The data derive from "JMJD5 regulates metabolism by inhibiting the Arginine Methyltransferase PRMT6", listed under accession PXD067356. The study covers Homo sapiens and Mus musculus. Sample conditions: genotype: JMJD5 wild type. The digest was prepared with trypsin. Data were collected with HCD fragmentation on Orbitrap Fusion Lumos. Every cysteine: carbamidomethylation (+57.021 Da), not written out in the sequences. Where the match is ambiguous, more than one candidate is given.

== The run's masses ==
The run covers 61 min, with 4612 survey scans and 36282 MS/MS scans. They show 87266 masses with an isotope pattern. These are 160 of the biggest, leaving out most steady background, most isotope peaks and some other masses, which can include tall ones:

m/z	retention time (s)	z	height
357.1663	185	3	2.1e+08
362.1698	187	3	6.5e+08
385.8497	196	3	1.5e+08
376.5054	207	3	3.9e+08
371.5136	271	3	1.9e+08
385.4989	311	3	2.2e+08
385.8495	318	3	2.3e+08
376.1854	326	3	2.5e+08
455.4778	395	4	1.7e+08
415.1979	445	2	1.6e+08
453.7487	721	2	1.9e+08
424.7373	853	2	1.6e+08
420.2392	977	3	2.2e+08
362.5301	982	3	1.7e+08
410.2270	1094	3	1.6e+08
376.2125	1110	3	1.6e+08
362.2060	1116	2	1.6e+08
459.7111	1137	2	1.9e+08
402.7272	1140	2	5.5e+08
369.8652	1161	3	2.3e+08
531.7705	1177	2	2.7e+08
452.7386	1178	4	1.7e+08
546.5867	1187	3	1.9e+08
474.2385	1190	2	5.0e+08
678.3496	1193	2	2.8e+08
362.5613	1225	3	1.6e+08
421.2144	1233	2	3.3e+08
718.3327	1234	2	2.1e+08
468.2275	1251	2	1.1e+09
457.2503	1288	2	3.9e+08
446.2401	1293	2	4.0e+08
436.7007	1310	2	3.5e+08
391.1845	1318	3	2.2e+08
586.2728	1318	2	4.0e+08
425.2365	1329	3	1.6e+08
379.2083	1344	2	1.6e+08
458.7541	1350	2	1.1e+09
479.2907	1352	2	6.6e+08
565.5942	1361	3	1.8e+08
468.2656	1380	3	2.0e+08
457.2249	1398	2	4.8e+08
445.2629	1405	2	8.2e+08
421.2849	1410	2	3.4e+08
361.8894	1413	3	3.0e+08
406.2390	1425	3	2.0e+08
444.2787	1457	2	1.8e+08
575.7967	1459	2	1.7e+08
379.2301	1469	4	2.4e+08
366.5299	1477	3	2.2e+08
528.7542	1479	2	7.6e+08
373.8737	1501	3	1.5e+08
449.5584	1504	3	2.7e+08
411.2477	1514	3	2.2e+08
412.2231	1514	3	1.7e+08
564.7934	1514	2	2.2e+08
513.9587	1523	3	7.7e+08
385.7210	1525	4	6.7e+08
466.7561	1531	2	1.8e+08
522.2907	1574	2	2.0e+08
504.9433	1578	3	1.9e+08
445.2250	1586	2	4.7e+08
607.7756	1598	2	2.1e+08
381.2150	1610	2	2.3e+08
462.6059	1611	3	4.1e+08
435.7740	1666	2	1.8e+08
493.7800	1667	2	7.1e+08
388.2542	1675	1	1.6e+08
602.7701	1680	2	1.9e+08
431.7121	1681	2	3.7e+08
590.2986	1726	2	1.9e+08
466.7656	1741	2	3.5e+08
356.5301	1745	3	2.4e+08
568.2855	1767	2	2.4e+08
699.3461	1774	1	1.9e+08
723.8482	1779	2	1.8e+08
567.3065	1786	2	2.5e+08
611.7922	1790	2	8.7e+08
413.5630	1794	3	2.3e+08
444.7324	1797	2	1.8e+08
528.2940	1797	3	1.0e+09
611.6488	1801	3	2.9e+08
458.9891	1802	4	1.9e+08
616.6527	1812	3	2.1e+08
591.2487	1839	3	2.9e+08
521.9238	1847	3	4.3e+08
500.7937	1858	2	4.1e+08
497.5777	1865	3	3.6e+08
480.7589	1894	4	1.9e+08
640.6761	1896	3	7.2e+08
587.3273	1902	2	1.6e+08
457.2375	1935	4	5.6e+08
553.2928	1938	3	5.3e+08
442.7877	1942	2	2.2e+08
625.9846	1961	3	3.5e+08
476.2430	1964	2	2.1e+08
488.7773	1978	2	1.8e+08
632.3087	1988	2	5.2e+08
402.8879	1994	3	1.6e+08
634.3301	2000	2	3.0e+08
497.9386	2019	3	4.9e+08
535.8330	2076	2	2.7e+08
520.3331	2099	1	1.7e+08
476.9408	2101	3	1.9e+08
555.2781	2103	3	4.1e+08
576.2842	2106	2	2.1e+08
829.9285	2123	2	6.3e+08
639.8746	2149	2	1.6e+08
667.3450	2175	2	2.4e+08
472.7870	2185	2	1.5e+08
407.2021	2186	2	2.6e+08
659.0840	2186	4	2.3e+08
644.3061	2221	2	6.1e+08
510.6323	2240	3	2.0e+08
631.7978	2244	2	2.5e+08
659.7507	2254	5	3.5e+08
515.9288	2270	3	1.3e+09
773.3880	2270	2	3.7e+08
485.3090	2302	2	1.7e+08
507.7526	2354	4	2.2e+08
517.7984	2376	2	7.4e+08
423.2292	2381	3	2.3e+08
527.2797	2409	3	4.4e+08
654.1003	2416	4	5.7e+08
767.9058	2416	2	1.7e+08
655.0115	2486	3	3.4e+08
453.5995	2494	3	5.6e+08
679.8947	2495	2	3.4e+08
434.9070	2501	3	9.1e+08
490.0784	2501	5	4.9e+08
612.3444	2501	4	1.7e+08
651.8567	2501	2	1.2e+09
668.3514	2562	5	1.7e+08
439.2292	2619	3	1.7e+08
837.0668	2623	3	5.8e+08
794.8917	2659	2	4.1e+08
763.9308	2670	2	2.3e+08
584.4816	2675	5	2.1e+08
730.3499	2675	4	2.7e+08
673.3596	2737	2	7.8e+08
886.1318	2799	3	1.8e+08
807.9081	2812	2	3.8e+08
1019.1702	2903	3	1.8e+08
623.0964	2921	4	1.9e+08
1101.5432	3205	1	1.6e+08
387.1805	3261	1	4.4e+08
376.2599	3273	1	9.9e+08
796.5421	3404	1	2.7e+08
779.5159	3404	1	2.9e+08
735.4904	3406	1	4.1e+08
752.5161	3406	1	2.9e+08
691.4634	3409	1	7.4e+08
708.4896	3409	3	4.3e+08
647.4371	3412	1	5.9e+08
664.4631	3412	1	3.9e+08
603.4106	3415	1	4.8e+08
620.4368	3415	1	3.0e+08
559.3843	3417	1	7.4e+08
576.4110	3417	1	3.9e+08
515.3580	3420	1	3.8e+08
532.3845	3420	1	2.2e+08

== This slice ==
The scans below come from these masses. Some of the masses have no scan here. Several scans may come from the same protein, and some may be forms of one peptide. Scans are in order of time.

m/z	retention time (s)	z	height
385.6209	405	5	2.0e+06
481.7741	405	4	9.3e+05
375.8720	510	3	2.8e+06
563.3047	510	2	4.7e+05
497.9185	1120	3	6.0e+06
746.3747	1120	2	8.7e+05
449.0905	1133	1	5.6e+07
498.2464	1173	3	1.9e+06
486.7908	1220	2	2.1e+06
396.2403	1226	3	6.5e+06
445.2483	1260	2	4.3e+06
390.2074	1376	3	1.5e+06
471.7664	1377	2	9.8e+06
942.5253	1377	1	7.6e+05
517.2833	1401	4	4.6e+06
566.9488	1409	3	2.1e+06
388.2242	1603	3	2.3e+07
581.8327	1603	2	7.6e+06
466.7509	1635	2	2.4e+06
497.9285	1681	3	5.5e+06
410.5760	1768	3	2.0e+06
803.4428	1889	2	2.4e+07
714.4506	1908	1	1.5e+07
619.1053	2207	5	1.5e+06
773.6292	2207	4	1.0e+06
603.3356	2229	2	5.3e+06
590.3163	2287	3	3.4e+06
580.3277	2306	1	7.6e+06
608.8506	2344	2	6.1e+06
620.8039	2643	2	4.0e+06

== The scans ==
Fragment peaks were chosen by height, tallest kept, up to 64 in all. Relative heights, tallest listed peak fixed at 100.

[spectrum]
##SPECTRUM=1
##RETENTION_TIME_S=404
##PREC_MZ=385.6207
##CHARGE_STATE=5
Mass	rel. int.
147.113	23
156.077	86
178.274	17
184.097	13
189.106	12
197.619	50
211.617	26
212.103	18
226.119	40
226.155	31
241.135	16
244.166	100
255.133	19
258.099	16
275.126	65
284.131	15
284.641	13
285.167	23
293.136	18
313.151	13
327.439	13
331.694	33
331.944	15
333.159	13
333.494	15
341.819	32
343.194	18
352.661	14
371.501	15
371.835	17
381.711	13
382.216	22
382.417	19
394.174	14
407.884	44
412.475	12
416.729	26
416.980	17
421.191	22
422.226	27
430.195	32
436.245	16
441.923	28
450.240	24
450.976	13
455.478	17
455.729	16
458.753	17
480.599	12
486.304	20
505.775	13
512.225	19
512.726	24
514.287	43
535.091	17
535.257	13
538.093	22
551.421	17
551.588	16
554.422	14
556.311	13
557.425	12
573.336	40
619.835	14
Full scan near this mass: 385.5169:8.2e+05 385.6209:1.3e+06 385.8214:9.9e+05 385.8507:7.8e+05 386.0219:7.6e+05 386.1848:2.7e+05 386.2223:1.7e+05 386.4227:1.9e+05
Explained peaks: 147.11: y1 +K; 244.17: y2 +P; 486.30: y4 +NK; 573.34: y5 +S; 285.17: b2 +RQ; 422.23: b3 +H; 211.62: b3++; 255.13: b4++ +S; 381.71: b6++ +PR; 450.24: b7++ +H; 514.29: b8++ +K; 343.19: b8+++; 619.84: b10++ +PN; 226.16: y2-H2O; 556.31: y5-NH3; 505.78: b8-NH3++; 382.22: prec-NH3^5; 382.42: prec-NH3^5 isotope
Proposed sequence: RQHSPRHKPNISNKPK
Confidence: 99%
Protein: Ubiquitin carboxyl-terminal hydrolase 53 (USP53, Q70EK8)

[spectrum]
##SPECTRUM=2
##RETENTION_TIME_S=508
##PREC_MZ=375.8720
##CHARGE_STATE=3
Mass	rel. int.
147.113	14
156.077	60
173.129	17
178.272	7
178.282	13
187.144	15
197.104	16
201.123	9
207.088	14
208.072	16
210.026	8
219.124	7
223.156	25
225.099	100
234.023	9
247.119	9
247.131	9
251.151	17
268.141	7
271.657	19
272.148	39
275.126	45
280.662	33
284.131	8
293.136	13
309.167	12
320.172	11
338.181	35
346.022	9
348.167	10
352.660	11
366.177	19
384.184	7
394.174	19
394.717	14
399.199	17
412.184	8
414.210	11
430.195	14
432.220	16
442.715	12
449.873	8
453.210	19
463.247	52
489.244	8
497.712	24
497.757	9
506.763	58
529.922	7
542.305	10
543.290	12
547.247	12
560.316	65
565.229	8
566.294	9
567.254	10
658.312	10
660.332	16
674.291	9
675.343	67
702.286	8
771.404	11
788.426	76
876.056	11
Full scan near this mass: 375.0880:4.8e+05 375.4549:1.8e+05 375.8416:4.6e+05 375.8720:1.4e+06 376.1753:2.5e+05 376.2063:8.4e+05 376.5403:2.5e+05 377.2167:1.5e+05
Explained peaks: 147.11: y1 +K; 560.32: y4 +QRE; 280.66: y4++; 675.34: y5 +D; 788.43: y6 +I; 394.72: y6++; 463.25: y7++ +H; 309.17: y7+++; 506.76: y8++ +S; 201.12: b2 +LS; 338.18: b3 +H; 566.29: b5 +ID; 542.31: y4-H2O; 543.29: y4-NH3; 271.66: y4-H2O++; 272.15: y4-NH3++; 658.31: y5-NH3; 771.40: y6-NH3; 497.76: y8-H2O++; 320.17: b3-H2O; 173.13: a2; 197.10: internal-SH-CO; 207.09: internal-SH-H2O; 223.16: internal-HI-CO; 225.10: internal-SH; 251.15: internal-HI; 366.18: internal-HID; 414.21: internal-QRE; 453.21: internal-SHID
Proposed sequence: LSHIDQREK
Confidence: 99%
Protein: Ubiquitin carboxyl-terminal hydrolase 53 (USP53, Q70EK8)

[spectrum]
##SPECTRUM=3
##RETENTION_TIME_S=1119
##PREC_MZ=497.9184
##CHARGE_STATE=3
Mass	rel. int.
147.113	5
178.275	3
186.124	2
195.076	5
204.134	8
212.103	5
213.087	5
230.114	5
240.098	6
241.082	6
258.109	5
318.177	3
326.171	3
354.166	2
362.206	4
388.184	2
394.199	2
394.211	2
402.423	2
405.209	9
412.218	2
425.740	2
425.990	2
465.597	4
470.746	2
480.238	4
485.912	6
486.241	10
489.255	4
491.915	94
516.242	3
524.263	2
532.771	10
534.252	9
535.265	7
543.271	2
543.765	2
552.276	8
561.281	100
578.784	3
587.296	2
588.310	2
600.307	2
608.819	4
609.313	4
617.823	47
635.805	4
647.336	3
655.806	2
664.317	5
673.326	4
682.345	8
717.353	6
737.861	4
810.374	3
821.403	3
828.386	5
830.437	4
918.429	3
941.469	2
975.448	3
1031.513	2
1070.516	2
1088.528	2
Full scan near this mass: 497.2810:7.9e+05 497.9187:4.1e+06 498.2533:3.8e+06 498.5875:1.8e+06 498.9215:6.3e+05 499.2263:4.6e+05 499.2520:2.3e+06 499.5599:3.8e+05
Explained peaks: 147.11: y1 +K; 204.13: y2 +G; 318.18: y3 +N; 405.21: y4 +S; 534.25: y5 +E; 647.34: y6 +L; 821.40: y8 +SS; 489.26: y9++ +R; 532.77: y10++ +S; 561.28: y11++ +G; 617.82: y12++ +I; 412.22: y12+++; 682.35: y13++ +E; 258.11: b2 +QE; 673.33: b13++; 186.12: y2-H2O; 388.18: y4-NH3; 516.24: y5-H2O; 552.28: y11-H2O++; 608.82: y12-H2O++; 609.31: y12-NH3++; 240.10: b2-H2O; 241.08: b2-NH3; 354.17: b3-NH3; 828.39: b8-NH3; 941.47: b9-NH3; 470.75: b9-H2O++; 1070.52: b10-NH3; 535.27: b10-H2O++; 578.78: b11-H2O++; 635.81: b12-H2O++; 664.32: b13-H2O++; 230.11: a2; 491.92: prec-H2O+++
Proposed sequence: QEIGSRSSLESNGK
Confidence: 99%
Protein: Ubiquitin carboxyl-terminal hydrolase 53 (USP53, Q70EK8)

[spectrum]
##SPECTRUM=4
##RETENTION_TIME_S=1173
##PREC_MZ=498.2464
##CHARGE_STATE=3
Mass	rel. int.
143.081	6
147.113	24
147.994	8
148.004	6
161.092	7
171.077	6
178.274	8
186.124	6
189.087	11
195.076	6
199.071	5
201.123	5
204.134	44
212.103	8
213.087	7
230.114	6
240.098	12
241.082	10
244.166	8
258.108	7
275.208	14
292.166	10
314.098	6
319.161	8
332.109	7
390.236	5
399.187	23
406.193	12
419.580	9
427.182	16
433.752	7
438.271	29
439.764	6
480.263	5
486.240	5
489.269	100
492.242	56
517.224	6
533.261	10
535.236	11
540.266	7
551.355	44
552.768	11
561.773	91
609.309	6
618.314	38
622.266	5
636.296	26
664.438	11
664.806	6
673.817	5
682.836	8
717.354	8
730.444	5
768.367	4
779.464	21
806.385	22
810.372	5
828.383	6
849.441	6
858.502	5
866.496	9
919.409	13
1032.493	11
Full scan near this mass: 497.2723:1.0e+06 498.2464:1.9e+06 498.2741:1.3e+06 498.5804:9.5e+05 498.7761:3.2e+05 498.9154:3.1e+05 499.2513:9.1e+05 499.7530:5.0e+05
Relative to scan 3, the neutral mass is about 0.98 Da heavier. Shared peaks include that scan's b2, y1 and y2. Moved by the same mass, divided by the ion's charge: scan 3's b13++ to 673.82, y3 to 319.16, y4 to 406.19, y5 to 535.24, y10++ to 533.26.
Explained peaks: 147.11: y1 +K; 204.13: y2 +G; 319.16: y3 +N[Deamidated]; 406.19: y4 +S; 535.24: y5 +E; 533.26: y10++; 561.77: y11++ +G; 618.31: y12++ +I; 682.84: y13++ +E; 258.11: b2 +QE; 673.82: b13++; 186.12: y2-H2O; 517.22: y5-H2O; 552.77: y11-H2O++; 609.31: y12-H2O++; 240.10: b2-H2O; 241.08: b2-NH3; 828.38: b8-NH3; 636.30: b12-H2O++; 664.81: b13-H2O++; 230.11: a2; 492.24: prec-H2O+++; 201.12: internal-SL; 314.10: internal-ESN[Deamidated]-H2O; 332.11: internal-ESN[Deamidated]
Proposed sequence: QEIGSRSSLESN[Deamidated]GK
Confidence: 99%
Protein: Ubiquitin carboxyl-terminal hydrolase 53 (USP53, Q70EK8)

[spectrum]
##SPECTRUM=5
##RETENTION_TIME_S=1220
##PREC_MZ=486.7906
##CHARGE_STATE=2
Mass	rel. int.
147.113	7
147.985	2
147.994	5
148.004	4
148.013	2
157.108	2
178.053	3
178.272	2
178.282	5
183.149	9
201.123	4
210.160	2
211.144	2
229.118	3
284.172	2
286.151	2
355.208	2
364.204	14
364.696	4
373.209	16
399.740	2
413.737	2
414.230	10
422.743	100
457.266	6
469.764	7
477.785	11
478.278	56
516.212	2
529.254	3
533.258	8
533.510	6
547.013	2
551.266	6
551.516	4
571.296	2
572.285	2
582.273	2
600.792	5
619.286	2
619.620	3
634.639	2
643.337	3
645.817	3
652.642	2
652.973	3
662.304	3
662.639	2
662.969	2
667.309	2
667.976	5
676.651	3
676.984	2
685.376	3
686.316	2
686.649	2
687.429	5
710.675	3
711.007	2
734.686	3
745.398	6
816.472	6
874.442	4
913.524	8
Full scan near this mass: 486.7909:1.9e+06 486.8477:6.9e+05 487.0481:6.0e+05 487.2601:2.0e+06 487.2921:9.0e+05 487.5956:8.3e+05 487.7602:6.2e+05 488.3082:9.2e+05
Explained peaks: 147.11: y1 +K; 687.43: y5; 816.47: y6 +E; 286.15: b2 +RE; 571.30: b4 +VW; 364.20: b5++ +R; 413.74: b6++ +V; 477.79: prec-H2O++; 478.28: prec-NH3++
Proposed sequence: REVWRVK
Confidence: 95%
Protein: Small ribosomal subunit protein uS4 (RPS9, P46781)

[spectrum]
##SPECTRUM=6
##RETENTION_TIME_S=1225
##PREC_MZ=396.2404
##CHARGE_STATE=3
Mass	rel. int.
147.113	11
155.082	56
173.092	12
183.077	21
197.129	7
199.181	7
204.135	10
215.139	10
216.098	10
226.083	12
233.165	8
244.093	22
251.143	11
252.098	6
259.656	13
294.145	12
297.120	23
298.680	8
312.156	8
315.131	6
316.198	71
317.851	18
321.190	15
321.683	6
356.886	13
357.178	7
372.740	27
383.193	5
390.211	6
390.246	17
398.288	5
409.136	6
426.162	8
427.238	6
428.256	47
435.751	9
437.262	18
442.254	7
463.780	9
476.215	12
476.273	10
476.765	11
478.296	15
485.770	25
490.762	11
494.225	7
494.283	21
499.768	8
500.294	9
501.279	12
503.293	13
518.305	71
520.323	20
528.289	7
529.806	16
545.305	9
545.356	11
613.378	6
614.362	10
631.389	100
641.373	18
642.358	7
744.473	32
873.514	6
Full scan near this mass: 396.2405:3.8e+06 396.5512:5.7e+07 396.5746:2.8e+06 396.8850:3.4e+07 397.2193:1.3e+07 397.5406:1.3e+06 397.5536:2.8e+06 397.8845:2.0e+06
Explained peaks: 147.11: y1 +K; 204.14: y2 +G; 545.31: y6; 642.36: y7 +P; 321.68: y7++; 463.78: y9++ +RK; 520.32: y10++ +L; 545.36: b4; 435.75: b8++; 427.24: b8-NH3++; 233.17: a2
Proposed sequence: FLRKPGGNLGK
Confidence: 90%
Protein: Ubiquitin carboxyl-terminal hydrolase 53 (USP53, Q70EK8)

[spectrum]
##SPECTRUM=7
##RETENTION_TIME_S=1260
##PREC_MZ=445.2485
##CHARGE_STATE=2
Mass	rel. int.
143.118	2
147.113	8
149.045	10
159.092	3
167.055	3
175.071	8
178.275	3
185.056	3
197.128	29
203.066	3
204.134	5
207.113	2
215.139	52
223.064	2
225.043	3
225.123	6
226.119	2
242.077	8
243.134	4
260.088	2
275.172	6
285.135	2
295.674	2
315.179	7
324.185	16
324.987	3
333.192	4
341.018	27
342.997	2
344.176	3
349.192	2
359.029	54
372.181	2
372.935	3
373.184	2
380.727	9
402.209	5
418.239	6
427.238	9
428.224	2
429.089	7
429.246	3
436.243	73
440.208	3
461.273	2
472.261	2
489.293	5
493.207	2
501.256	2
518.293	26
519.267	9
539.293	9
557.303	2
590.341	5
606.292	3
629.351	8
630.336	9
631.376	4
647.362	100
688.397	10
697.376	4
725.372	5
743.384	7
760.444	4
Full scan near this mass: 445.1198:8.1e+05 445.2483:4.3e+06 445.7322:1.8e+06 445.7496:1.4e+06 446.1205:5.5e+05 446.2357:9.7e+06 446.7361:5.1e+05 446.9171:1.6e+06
Explained peaks: 147.11: y1 +K; 333.19: y2 +W; 489.29: y3 +R; 590.34: y4 +T; 295.67: y4++; 647.36: y5 +G; 324.19: y5++; 760.44: y6 +I; 380.73: y6++; 243.13: b2 +EI; 557.30: b5 +GTR; 743.38: b6 +W; 472.26: y3-NH3; 629.35: y5-H2O; 630.34: y5-NH3; 315.18: y5-H2O++; 225.12: b2-H2O; 539.29: b5-H2O; 725.37: b6-H2O; 215.14: a2; 436.24: prec-H2O++; 501.26: internal-GTRW; 159.09: imm. W
Proposed sequence: EIGTRWK
Confidence: 99%
Protein: Ubiquitin carboxyl-terminal hydrolase 53 (USP53, Q70EK8)

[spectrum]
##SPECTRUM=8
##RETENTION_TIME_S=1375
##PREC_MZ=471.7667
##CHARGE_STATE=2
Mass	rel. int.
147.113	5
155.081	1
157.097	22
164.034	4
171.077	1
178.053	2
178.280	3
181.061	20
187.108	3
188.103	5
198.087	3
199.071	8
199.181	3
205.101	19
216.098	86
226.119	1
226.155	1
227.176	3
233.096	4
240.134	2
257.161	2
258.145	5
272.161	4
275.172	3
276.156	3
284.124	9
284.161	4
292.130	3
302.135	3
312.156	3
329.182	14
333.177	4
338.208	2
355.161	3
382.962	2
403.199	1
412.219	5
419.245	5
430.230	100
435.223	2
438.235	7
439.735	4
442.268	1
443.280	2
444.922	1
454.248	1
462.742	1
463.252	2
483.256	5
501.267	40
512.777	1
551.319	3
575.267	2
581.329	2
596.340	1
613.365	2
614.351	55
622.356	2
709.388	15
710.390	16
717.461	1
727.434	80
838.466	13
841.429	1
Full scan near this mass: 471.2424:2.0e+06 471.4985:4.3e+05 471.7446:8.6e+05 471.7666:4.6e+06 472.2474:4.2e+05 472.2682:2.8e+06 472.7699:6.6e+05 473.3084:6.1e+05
Explained peaks: 147.11: y1 +K; 276.16: y2 +E; 333.18: y3 +G; 430.23: y4 +P; 501.27: y5 +A; 614.35: y6 +L; 727.43: y7 +I; 216.10: b2 +SQ; 329.18: b3 +I; 442.27: b4 +L; 258.15: y2-H2O; 412.22: y4-H2O; 483.26: y5-H2O; 596.34: y6-H2O; 838.47: y8-NH3; 419.25: y8-H2O++; 198.09: b2-H2O; 199.07: b2-NH3; 312.16: b3-NH3; 188.10: a2; 463.25: prec-NH3++; 155.08: internal-PG; 199.18: internal-IL-CO; 226.12: internal-APG; 227.18: internal-IL; 284.12: internal-PGE; 355.16: internal-APGE
Proposed sequence: SQILAPGEK
Confidence: 99%
Protein: Ubiquitin carboxyl-terminal hydrolase 53 (USP53, Q70EK8)
Apparently also in the isolation window: TMSAIYQK/2 at m/z 471.24, with 233.10: b2; 275.17: y2; 438.24: y3; 551.32: y4; 622.36: y5; 709.39: y6

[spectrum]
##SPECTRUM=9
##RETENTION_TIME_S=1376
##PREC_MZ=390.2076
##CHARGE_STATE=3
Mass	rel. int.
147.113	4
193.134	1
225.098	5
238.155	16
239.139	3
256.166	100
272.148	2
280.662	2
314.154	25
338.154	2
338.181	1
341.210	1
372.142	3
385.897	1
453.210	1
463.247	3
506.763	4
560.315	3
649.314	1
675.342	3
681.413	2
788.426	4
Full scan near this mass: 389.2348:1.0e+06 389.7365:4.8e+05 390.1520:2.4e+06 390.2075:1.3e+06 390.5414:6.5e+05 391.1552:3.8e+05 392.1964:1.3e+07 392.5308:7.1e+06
Explained peaks: 147.11: y1 +K; 560.32: y4 +QRE; 280.66: y4++; 675.34: y5 +D; 788.43: y6 +I; 463.25: y7++ +H; 506.76: y8++ +S; 272.15: y4-NH3++
Proposed sequence: [Carbamyl]-LSHIDQREK
Confidence: 40%
Other contenders: another sequence or form (60%)
Protein: Ubiquitin carboxyl-terminal hydrolase 53 (USP53, Q70EK8), if the peptide is right

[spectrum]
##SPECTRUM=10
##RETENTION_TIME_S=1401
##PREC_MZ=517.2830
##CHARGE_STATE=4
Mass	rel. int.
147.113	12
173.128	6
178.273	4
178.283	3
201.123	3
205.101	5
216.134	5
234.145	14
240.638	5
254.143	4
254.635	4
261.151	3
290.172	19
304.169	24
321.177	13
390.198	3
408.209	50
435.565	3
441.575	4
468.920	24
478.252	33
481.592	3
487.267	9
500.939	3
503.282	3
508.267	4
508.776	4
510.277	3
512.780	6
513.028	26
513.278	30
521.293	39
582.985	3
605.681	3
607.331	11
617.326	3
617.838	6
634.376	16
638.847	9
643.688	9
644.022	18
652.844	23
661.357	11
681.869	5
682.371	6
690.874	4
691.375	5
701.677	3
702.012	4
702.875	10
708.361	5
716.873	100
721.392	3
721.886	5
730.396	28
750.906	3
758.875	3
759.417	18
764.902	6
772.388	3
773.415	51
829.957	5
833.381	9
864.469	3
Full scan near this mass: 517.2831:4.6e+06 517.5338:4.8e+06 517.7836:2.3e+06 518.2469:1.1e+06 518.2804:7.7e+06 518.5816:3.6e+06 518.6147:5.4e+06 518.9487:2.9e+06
Explained peaks: 147.11: y1 +K; 234.15: y2 +S; 321.18: y3 +S; 408.21: y4 +S; 521.29: y5 +I; 261.15: y5++; 634.38: y6 +I; 617.84: y12++; 681.87: y13++ +Q; 730.40: y14++ +P; 487.27: y14+++; 643.69: y18+++; 205.10: b3++ +HDR; 508.27: b4 +V; 254.64: b4++; 607.33: b5 +V; 304.17: b5++; 617.33: b11++; 652.84: b12++ +A; 435.57: b12+++; 716.87: b13++ +Q; 478.25: b13+++; 773.42: b14++ +I; 829.96: b15++ +I; 216.13: y2-H2O; 390.20: y4-H2O; 503.28: y5-H2O; 721.39: y14-H2O++; 721.89: y14-NH3++; 708.36: b13-NH3++; 764.90: b14-NH3++; 864.47: b16-H2O++; 512.78: prec-H2O++++; 513.03: prec-NH3++++; 173.13: internal-IS-CO; 201.12: internal-IS; 513.28: prec-NH3++++ isotope; 644.02: y18+++ isotope; 682.37: y13++ isotope
Proposed sequence: HDRVVPQSRASAQIISSSK
Confidence: 99%
Protein: Ubiquitin carboxyl-terminal hydrolase 53 (USP53, Q70EK8)

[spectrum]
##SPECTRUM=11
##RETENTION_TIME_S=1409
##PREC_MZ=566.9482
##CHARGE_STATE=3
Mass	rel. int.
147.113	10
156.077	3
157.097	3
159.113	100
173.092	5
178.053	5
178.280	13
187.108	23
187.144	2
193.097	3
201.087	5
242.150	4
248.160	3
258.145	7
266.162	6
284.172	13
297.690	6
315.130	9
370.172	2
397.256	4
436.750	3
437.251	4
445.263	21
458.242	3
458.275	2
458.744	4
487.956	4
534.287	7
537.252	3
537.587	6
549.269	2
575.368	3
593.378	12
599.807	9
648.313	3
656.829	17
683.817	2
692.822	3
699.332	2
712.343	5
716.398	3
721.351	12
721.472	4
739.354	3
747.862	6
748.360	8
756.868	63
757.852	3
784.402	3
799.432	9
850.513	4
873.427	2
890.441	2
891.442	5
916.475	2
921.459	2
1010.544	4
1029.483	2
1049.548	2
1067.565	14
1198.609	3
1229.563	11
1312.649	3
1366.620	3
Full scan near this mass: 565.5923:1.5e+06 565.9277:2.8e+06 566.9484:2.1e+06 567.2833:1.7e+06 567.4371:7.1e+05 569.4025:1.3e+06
Explained peaks: 147.11: y1 +K; 284.17: y2 +H; 397.26: y3 +I; 593.38: y5 +PV; 721.47: y6 +K; 850.51: y7 +E; 1010.54: y8 +C; 1067.57: y9 +G; 534.29: y9++; 1198.61: y10 +M; 599.81: y10++; 1312.65: y11 +N; 656.83: y11++; 721.35: y12++ +E; 756.87: y13++ +A; 187.11: b2 +SV; 258.15: b3 +A; 266.16: y2-H2O; 1049.55: y9-H2O; 648.31: y11-NH3++; 712.34: y12-H2O++; 747.86: y13-H2O++; 748.36: y13-NH3++; 699.33: b13-H2O++; 159.11: a2; 173.09: internal-AE-CO; 201.09: internal-AE; 315.13: internal-AEN
Proposed sequence: SVAENMGCEKPVIHK
Confidence: 99%
Protein: Ubiquitin carboxyl-terminal hydrolase 53 (USP53, Q70EK8)

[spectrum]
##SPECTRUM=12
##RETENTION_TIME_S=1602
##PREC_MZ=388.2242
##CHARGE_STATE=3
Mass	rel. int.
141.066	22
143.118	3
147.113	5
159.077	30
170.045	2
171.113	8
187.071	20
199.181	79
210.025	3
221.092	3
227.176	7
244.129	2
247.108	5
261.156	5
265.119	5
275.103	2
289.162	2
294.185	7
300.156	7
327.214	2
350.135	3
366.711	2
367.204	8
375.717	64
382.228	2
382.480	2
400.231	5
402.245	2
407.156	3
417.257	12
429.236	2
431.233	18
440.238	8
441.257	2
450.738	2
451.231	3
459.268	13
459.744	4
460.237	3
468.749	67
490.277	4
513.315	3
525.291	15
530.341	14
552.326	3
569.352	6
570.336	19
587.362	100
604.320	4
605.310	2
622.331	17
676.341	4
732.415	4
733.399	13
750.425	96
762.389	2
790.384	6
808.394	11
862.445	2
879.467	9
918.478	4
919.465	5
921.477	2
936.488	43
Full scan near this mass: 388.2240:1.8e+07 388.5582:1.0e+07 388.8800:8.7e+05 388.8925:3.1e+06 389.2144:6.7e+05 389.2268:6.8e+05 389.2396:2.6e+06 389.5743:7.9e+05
Explained peaks: 147.11: y1 +K; 261.16: y2 +N; 417.26: y3 +R; 530.34: y4 +L; 587.36: y5 +G; 294.19: y5++; 750.43: y6 +Y; 375.72: y6++; 879.47: y7 +E; 440.24: y7++; 936.49: y8 +G; 468.75: y8++; 525.29: y9++ +I; 227.18: b2 +LI; 244.13: y2-NH3; 400.23: y3-NH3; 513.32: y4-NH3; 570.34: y5-NH3; 733.40: y6-NH3; 367.20: y6-NH3++; 862.45: y7-NH3; 431.23: y7-H2O++; 918.48: y8-H2O; 919.47: y8-NH3; 459.74: y8-H2O++; 460.24: y8-NH3++; 199.18: a2; 143.12: internal-IG-CO; 159.08: internal-GE-CO; 171.11: internal-IG; 187.07: internal-GE; 221.09: internal-YG; 300.16: internal-IGE; 327.21: internal-GLR; 350.14: internal-GEY; 407.16: internal-GEYG; 441.26: internal-GLRN; 490.28: internal-YGLR
Proposed sequence: LIGEYGLRNK
Confidence: 99%
Protein: Small ribosomal subunit protein uS4 (RPS9, P46781)

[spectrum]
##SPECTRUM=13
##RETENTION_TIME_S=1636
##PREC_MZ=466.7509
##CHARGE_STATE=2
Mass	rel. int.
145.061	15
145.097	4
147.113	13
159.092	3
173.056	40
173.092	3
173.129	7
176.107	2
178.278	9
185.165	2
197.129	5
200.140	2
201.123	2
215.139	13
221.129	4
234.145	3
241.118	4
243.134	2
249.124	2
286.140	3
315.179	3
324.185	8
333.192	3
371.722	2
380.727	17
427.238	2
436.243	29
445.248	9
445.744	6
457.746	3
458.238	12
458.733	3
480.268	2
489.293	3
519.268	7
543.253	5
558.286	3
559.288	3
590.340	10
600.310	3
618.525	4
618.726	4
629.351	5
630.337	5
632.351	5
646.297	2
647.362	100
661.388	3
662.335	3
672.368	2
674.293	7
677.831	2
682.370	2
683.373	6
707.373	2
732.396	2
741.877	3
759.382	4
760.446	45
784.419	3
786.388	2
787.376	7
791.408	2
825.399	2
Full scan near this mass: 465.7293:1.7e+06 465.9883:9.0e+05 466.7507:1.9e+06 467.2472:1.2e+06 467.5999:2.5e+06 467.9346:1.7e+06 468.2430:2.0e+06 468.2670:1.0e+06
Relative to scan 7, this peptide measures about 43.00 Da heavier. The peaks in common include scan 7's y1, y2, y3, y4, y5, y5++, y6 and y6++. Shifted by that mass: scan 7's b2 to 286.14, b5 to 600.31, b6 to 786.39.
Explained peaks: 147.11: y1 +K; 333.19: y2 +W; 489.29: y3 +R; 590.34: y4 +T; 647.36: y5 +G; 324.19: y5++; 760.45: y6 +I; 380.73: y6++; 173.06: b1 +[Carbamyl]-E; 286.14: b2 +I; 600.31: b5 +GTR; 786.39: b6 +W; 629.35: y5-H2O; 630.34: y5-NH3; 315.18: y5-H2O++; 371.72: y6-H2O++; 145.06: a1; 457.75: prec-H2O++; 458.24: prec-NH3++; 159.09: imm. W
Proposed sequence: [Carbamyl]-EIGTRWK
Confidence: 90%
Protein: Ubiquitin carboxyl-terminal hydrolase 53 (USP53, Q70EK8)

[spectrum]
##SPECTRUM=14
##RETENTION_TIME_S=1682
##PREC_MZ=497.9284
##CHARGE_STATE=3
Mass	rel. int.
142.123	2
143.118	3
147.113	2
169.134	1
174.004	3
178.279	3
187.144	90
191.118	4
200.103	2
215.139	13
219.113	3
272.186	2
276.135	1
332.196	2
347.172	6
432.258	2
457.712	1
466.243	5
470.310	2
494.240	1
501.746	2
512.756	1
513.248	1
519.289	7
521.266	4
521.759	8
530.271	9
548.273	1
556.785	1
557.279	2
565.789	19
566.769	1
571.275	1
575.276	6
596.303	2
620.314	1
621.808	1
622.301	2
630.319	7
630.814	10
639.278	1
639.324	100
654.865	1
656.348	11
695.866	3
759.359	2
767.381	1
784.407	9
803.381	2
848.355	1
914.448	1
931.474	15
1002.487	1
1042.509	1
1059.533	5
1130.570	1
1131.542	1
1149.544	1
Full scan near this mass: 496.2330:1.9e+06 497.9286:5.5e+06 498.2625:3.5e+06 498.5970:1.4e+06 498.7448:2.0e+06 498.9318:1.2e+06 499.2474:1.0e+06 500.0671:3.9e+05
Explained peaks: 147.11: y1 +K; 432.26: y3 +RE; 519.29: y4 +S; 656.35: y5 +H; 784.41: y6 +Q; 931.47: y7 +F; 466.24: y7++; 1059.53: y8 +Q; 530.27: y8++; 1130.57: y9 +A; 565.79: y9++; 639.32: y10++ +F; 695.87: y11++ +I; 215.14: b2 +TI; 767.38: y6-NH3; 914.45: y7-NH3; 521.27: y8-H2O++; 556.79: y9-H2O++; 557.28: y9-NH3++; 630.32: y10-H2O++; 630.81: y10-NH3++; 1042.51: b9-H2O; 521.76: b9-H2O++; 187.14: a2; 191.12: internal-FA-CO; 200.10: internal-AQ; 219.11: internal-FA; 276.14: internal-QF; 332.20: internal-IFA; 347.17: internal-FAQ; 494.24: internal-FAQF
Proposed sequence: TIFAQFQHSREK
Confidence: 99%
Protein: Ubiquitin carboxyl-terminal hydrolase 53 (USP53, Q70EK8)

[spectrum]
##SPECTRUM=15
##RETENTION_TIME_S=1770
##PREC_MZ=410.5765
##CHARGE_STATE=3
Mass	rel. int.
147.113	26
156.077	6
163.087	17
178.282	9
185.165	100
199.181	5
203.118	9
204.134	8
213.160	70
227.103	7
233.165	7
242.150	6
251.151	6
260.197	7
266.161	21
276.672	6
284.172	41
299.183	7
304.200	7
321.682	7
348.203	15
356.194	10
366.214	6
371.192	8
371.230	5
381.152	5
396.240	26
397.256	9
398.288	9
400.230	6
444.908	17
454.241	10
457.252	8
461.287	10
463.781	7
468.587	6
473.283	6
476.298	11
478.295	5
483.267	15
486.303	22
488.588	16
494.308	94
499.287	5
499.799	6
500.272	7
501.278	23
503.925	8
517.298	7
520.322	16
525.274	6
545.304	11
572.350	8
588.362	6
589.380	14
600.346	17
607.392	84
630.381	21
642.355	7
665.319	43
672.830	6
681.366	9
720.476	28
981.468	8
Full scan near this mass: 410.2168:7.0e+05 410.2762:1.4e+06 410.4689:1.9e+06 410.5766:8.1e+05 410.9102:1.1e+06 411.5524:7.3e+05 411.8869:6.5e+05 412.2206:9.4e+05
Explained peaks: 147.11: y1 +K; 260.20: y2 +L; 517.30: y4 +QE; 630.38: y5 +L; 299.18: b3 +RAA; 400.23: b4 +T; 501.28: b5 +T; 600.35: b6 +V; 371.23: y3-H2O; 499.29: y4-H2O; 500.27: y4-NH3; 483.27: b5-H2O; 473.28: a5; 572.35: a6
Proposed sequence: RAATTVLQELK
Confidence: 90%

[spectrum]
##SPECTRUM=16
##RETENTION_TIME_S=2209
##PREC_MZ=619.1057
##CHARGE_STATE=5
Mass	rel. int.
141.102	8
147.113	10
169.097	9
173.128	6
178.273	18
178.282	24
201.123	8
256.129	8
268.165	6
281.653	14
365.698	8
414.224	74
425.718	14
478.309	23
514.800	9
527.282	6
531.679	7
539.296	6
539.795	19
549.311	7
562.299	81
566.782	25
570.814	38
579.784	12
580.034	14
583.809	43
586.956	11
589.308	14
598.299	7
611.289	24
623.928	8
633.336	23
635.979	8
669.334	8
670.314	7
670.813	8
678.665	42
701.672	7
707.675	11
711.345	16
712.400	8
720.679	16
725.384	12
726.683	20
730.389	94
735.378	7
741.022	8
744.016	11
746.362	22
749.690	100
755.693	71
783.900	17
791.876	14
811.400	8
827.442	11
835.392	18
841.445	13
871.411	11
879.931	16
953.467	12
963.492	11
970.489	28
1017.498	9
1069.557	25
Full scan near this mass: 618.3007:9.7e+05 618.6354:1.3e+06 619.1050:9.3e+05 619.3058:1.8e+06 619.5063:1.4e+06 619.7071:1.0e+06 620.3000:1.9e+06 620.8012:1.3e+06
Explained peaks: 147.11: y1 +K; 562.30: y5; 281.65: y5++; 633.34: y6 +A; 730.39: y7 +P; 365.70: y7++; 827.44: y8 +P; 414.22: y8++; 425.72: b7++; 589.31: b10++ +LVD; 711.35: b12++ +ED; 811.40: b14++ +LS; 879.93: b15++ +H; 586.96: b15+++; 953.47: b16++ +F; 635.98: b16+++; 1017.50: b17++ +Q; 678.67: b17+++; 707.68: b18+++ +S; 726.68: b19+++ +G; 755.69: b20+++ +S; 871.41: b15-NH3++; 201.12: a2; 141.10: internal-PA-CO; 169.10: internal-PA
Proposed sequence: DLGRHRDLVDEDLSHFQSGSPPAPNGFK
Confidence: 99%
Protein: Ubiquitin carboxyl-terminal hydrolase 53 (USP53, Q70EK8)

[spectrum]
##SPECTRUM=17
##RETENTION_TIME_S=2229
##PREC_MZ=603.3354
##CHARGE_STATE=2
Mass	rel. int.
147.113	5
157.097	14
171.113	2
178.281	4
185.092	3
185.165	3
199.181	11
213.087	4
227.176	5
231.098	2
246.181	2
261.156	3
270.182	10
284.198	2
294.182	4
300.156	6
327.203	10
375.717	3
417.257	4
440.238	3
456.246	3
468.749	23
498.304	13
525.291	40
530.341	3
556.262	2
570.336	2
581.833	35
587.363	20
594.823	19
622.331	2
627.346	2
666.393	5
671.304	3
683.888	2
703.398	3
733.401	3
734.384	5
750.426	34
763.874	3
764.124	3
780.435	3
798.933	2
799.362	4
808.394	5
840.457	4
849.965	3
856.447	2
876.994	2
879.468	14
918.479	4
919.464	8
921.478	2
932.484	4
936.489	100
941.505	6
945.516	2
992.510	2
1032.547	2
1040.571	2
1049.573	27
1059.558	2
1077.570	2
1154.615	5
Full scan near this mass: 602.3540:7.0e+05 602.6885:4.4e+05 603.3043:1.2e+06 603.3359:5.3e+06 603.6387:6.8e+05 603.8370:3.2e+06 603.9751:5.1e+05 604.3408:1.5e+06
Compared with scan 12, this peptide measures about 43.01 Da heavier. Recurring here: scan 12's y5++, y6, y6++, y7, y7++, y8, y8++ and y9++. Shifted by that mass: scan 12's b2 to 270.18.
Explained peaks: 147.11: y1 +K; 261.16: y2 +N; 417.26: y3 +R; 530.34: y4 +L; 587.36: y5 +G; 294.18: y5++; 750.43: y6 +Y; 375.72: y6++; 879.47: y7 +E; 440.24: y7++; 936.49: y8 +G; 468.75: y8++; 1049.57: y9 +I; 525.29: y9++; 157.10: b1 +[Carbamyl]-L; 270.18: b2 +I; 327.20: b3 +G; 456.25: b4 +E; 945.52: b8; 1059.56: b9 +N; 570.34: y5-NH3; 733.40: y6-NH3; 918.48: y8-H2O; 919.46: y8-NH3; 1032.55: y9-NH3; 594.82: prec-NH3++; 171.11: internal-IG; 300.16: internal-IGE
Proposed sequence: [Carbamyl]-LIGEYGLRNK
Confidence: 80%
Other contenders: another sequence or form (20%)
Protein: Small ribosomal subunit protein uS4 (RPS9, P46781), if the peptide is right

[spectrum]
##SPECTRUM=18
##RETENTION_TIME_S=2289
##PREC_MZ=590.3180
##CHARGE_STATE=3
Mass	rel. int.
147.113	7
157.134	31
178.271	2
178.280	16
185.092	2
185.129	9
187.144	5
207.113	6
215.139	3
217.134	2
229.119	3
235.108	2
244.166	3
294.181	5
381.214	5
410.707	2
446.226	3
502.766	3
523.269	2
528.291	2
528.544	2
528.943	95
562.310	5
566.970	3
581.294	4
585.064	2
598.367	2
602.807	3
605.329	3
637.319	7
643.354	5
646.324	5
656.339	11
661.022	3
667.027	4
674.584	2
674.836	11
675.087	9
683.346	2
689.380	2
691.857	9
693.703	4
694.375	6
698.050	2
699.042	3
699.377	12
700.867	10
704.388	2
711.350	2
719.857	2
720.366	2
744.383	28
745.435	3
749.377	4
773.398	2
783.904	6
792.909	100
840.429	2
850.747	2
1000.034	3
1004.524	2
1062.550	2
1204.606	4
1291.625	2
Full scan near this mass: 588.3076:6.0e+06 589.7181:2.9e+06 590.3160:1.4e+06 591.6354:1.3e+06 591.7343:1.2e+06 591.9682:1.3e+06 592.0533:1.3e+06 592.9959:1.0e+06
Explained peaks: 147.11: y1 +K; 294.18: y2 +F; 381.21: y3 +S; 581.29: y5 +AE; 694.38: y6 +L; 643.35: y11++; 700.87: y12++ +D; 744.38: y13++ +S; 792.91: y14++ +P; 528.94: y14+++; 185.13: b2 +AL; 1004.52: b9; 502.77: b9++; 691.86: y12-H2O++; 783.90: y14-H2O++; 157.13: a2; 185.09: internal-PS; 207.11: internal-SF-CO; 235.11: internal-SF; 683.35: internal-PSDNIR
Proposed sequence: ALPSDNIRHALAESFK
Confidence: 99%
Protein: Ubiquitin carboxyl-terminal hydrolase 53 (USP53, Q70EK8)

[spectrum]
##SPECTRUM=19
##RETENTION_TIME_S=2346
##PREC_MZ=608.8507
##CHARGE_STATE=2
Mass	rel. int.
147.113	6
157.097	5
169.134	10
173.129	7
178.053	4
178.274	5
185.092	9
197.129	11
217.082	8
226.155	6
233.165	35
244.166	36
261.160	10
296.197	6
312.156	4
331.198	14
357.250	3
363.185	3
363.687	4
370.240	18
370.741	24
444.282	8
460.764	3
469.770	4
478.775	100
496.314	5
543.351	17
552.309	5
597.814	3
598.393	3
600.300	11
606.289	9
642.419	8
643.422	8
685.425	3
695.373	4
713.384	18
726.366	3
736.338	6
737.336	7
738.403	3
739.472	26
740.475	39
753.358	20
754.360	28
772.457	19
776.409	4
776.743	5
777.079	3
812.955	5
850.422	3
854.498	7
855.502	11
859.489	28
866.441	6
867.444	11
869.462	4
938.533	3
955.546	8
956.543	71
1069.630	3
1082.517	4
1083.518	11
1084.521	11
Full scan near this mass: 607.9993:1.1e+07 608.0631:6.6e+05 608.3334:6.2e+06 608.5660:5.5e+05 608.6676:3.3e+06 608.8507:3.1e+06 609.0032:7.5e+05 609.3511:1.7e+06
Explained peaks: 147.11: y1 +K; 244.17: y2 +P; 357.25: y3 +I; 598.39: y5 +LQ; 685.43: y6 +S; 772.46: y7 +S; 859.49: y8 +S; 956.54: y9 +P; 478.78: y9++; 552.31: y10++ +F; 261.16: b2 +LF; 226.16: y2-H2O; 938.53: y9-H2O; 469.77: y9-H2O++; 233.17: a2; 157.10: internal-PS-CO; 185.09: internal-PS; 600.30: internal-PSSSLQ
Proposed sequence: LFPSSSLQIPK
Confidence: 99%
Protein: Ubiquitin carboxyl-terminal hydrolase 53 (USP53, Q70EK8)
Apparently also in the isolation window: KYEQGFITDPVVLSPK/3 at m/z 607.66, with 331.20: y3; 444.28: y4; 543.35: y5; 606.29: b5; 642.42: y6; 739.47: y7; 753.36: b6; 854.50: y8; 866.44: b7; 955.55: y9; 1082.52: b9

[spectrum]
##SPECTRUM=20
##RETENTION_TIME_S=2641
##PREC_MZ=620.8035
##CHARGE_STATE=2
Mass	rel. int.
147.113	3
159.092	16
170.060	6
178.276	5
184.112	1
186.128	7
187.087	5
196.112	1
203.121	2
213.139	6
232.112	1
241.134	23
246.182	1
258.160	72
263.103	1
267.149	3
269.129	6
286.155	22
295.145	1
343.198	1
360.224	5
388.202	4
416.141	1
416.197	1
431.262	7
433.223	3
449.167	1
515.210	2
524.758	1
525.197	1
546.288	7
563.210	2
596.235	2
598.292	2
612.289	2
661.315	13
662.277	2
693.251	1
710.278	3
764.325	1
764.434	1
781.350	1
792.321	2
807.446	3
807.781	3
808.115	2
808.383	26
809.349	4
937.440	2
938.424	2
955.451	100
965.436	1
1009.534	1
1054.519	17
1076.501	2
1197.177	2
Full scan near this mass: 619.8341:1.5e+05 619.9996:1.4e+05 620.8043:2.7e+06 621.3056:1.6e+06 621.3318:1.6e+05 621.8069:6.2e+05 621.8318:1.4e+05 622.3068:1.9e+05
Explained peaks: 147.11: y1 +K; 246.18: y2 +V; 360.22: y3 +N; 431.26: y4 +A; 546.29: y5 +D; 661.32: y6 +D; 808.38: y7 +F; 955.45: y8 +F; 1054.52: y9 +V; 286.16: b2 +WV; 433.22: b3 +F; 343.20: y3-NH3; 937.44: y8-H2O; 938.42: y8-NH3; 258.16: a2; 612.29: prec-NH3++; 263.10: internal-FD; 267.15: internal-FF-CO; 295.15: internal-FF; 416.14: internal-DDAN; 449.17: internal-FDDA; 525.20: internal-FFDD; 159.09: imm. W
Proposed sequence: WVFFDDANVK
Confidence: 99%
Protein: Ubiquitin carboxyl-terminal hydrolase 53 (USP53, Q70EK8)

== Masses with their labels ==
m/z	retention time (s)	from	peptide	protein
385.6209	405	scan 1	RQHSPRHKPNISNKPK	USP53
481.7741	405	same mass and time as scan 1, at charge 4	RQHSPRHKPNISNKPK	USP53
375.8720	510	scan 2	LSHIDQREK	USP53
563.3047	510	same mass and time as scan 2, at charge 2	LSHIDQREK	USP53
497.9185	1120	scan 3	QEIGSRSSLESNGK	USP53
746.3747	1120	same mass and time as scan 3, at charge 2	QEIGSRSSLESNGK	USP53
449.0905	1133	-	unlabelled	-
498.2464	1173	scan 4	QEIGSRSSLESN[Deamidated]GK	USP53
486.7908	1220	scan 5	REVWRVK	RPS9
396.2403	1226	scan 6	FLRKPGGNLGK	USP53
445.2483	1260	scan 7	EIGTRWK	USP53
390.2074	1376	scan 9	[Carbamyl]-LSHIDQREK (only a guess)	USP53, if the peptide is right
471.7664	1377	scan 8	SQILAPGEK	USP53
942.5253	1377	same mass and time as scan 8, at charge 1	SQILAPGEK	USP53
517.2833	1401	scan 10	HDRVVPQSRASAQIISSSK	USP53
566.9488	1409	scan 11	SVAENMGCEKPVIHK	USP53
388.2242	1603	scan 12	LIGEYGLRNK	RPS9
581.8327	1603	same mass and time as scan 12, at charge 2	LIGEYGLRNK	RPS9
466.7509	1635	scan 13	[Carbamyl]-EIGTRWK	USP53
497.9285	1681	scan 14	TIFAQFQHSREK	USP53
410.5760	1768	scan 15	RAATTVLQELK	-
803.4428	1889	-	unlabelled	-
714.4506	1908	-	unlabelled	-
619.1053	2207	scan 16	DLGRHRDLVDEDLSHFQSGSPPAPNGFK	USP53
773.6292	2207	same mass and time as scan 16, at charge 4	DLGRHRDLVDEDLSHFQSGSPPAPNGFK	USP53
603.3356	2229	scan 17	[Carbamyl]-LIGEYGLRNK (uncertain)	RPS9, if the peptide is right
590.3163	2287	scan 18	ALPSDNIRHALAESFK	USP53
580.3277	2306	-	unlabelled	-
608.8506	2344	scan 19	LFPSSSLQIPK	USP53
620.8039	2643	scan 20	WVFFDDANVK	USP53

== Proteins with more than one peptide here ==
- Scans 1, 2, 3, 4, 6, 7, 8, 10, 11, 13, 14, 16, 18, 19 and 20: 13 peptides of Ubiquitin carboxyl-terminal hydrolase 53 (USP53, Q70EK8). These scans cover residues 6-16, 80-107, 314-330, 373-387, 432-440, 473-500, 518-545, 603-618, 648-661 and 793-803 of its 1073 residues. Scan 9 may belong here too.
- Scans 5 and 12: 2 peptides of Small ribosomal subunit protein uS4 (RPS9, P46781). These scans cover residues 31-47 of its 194 residues. Scan 17 may belong here too.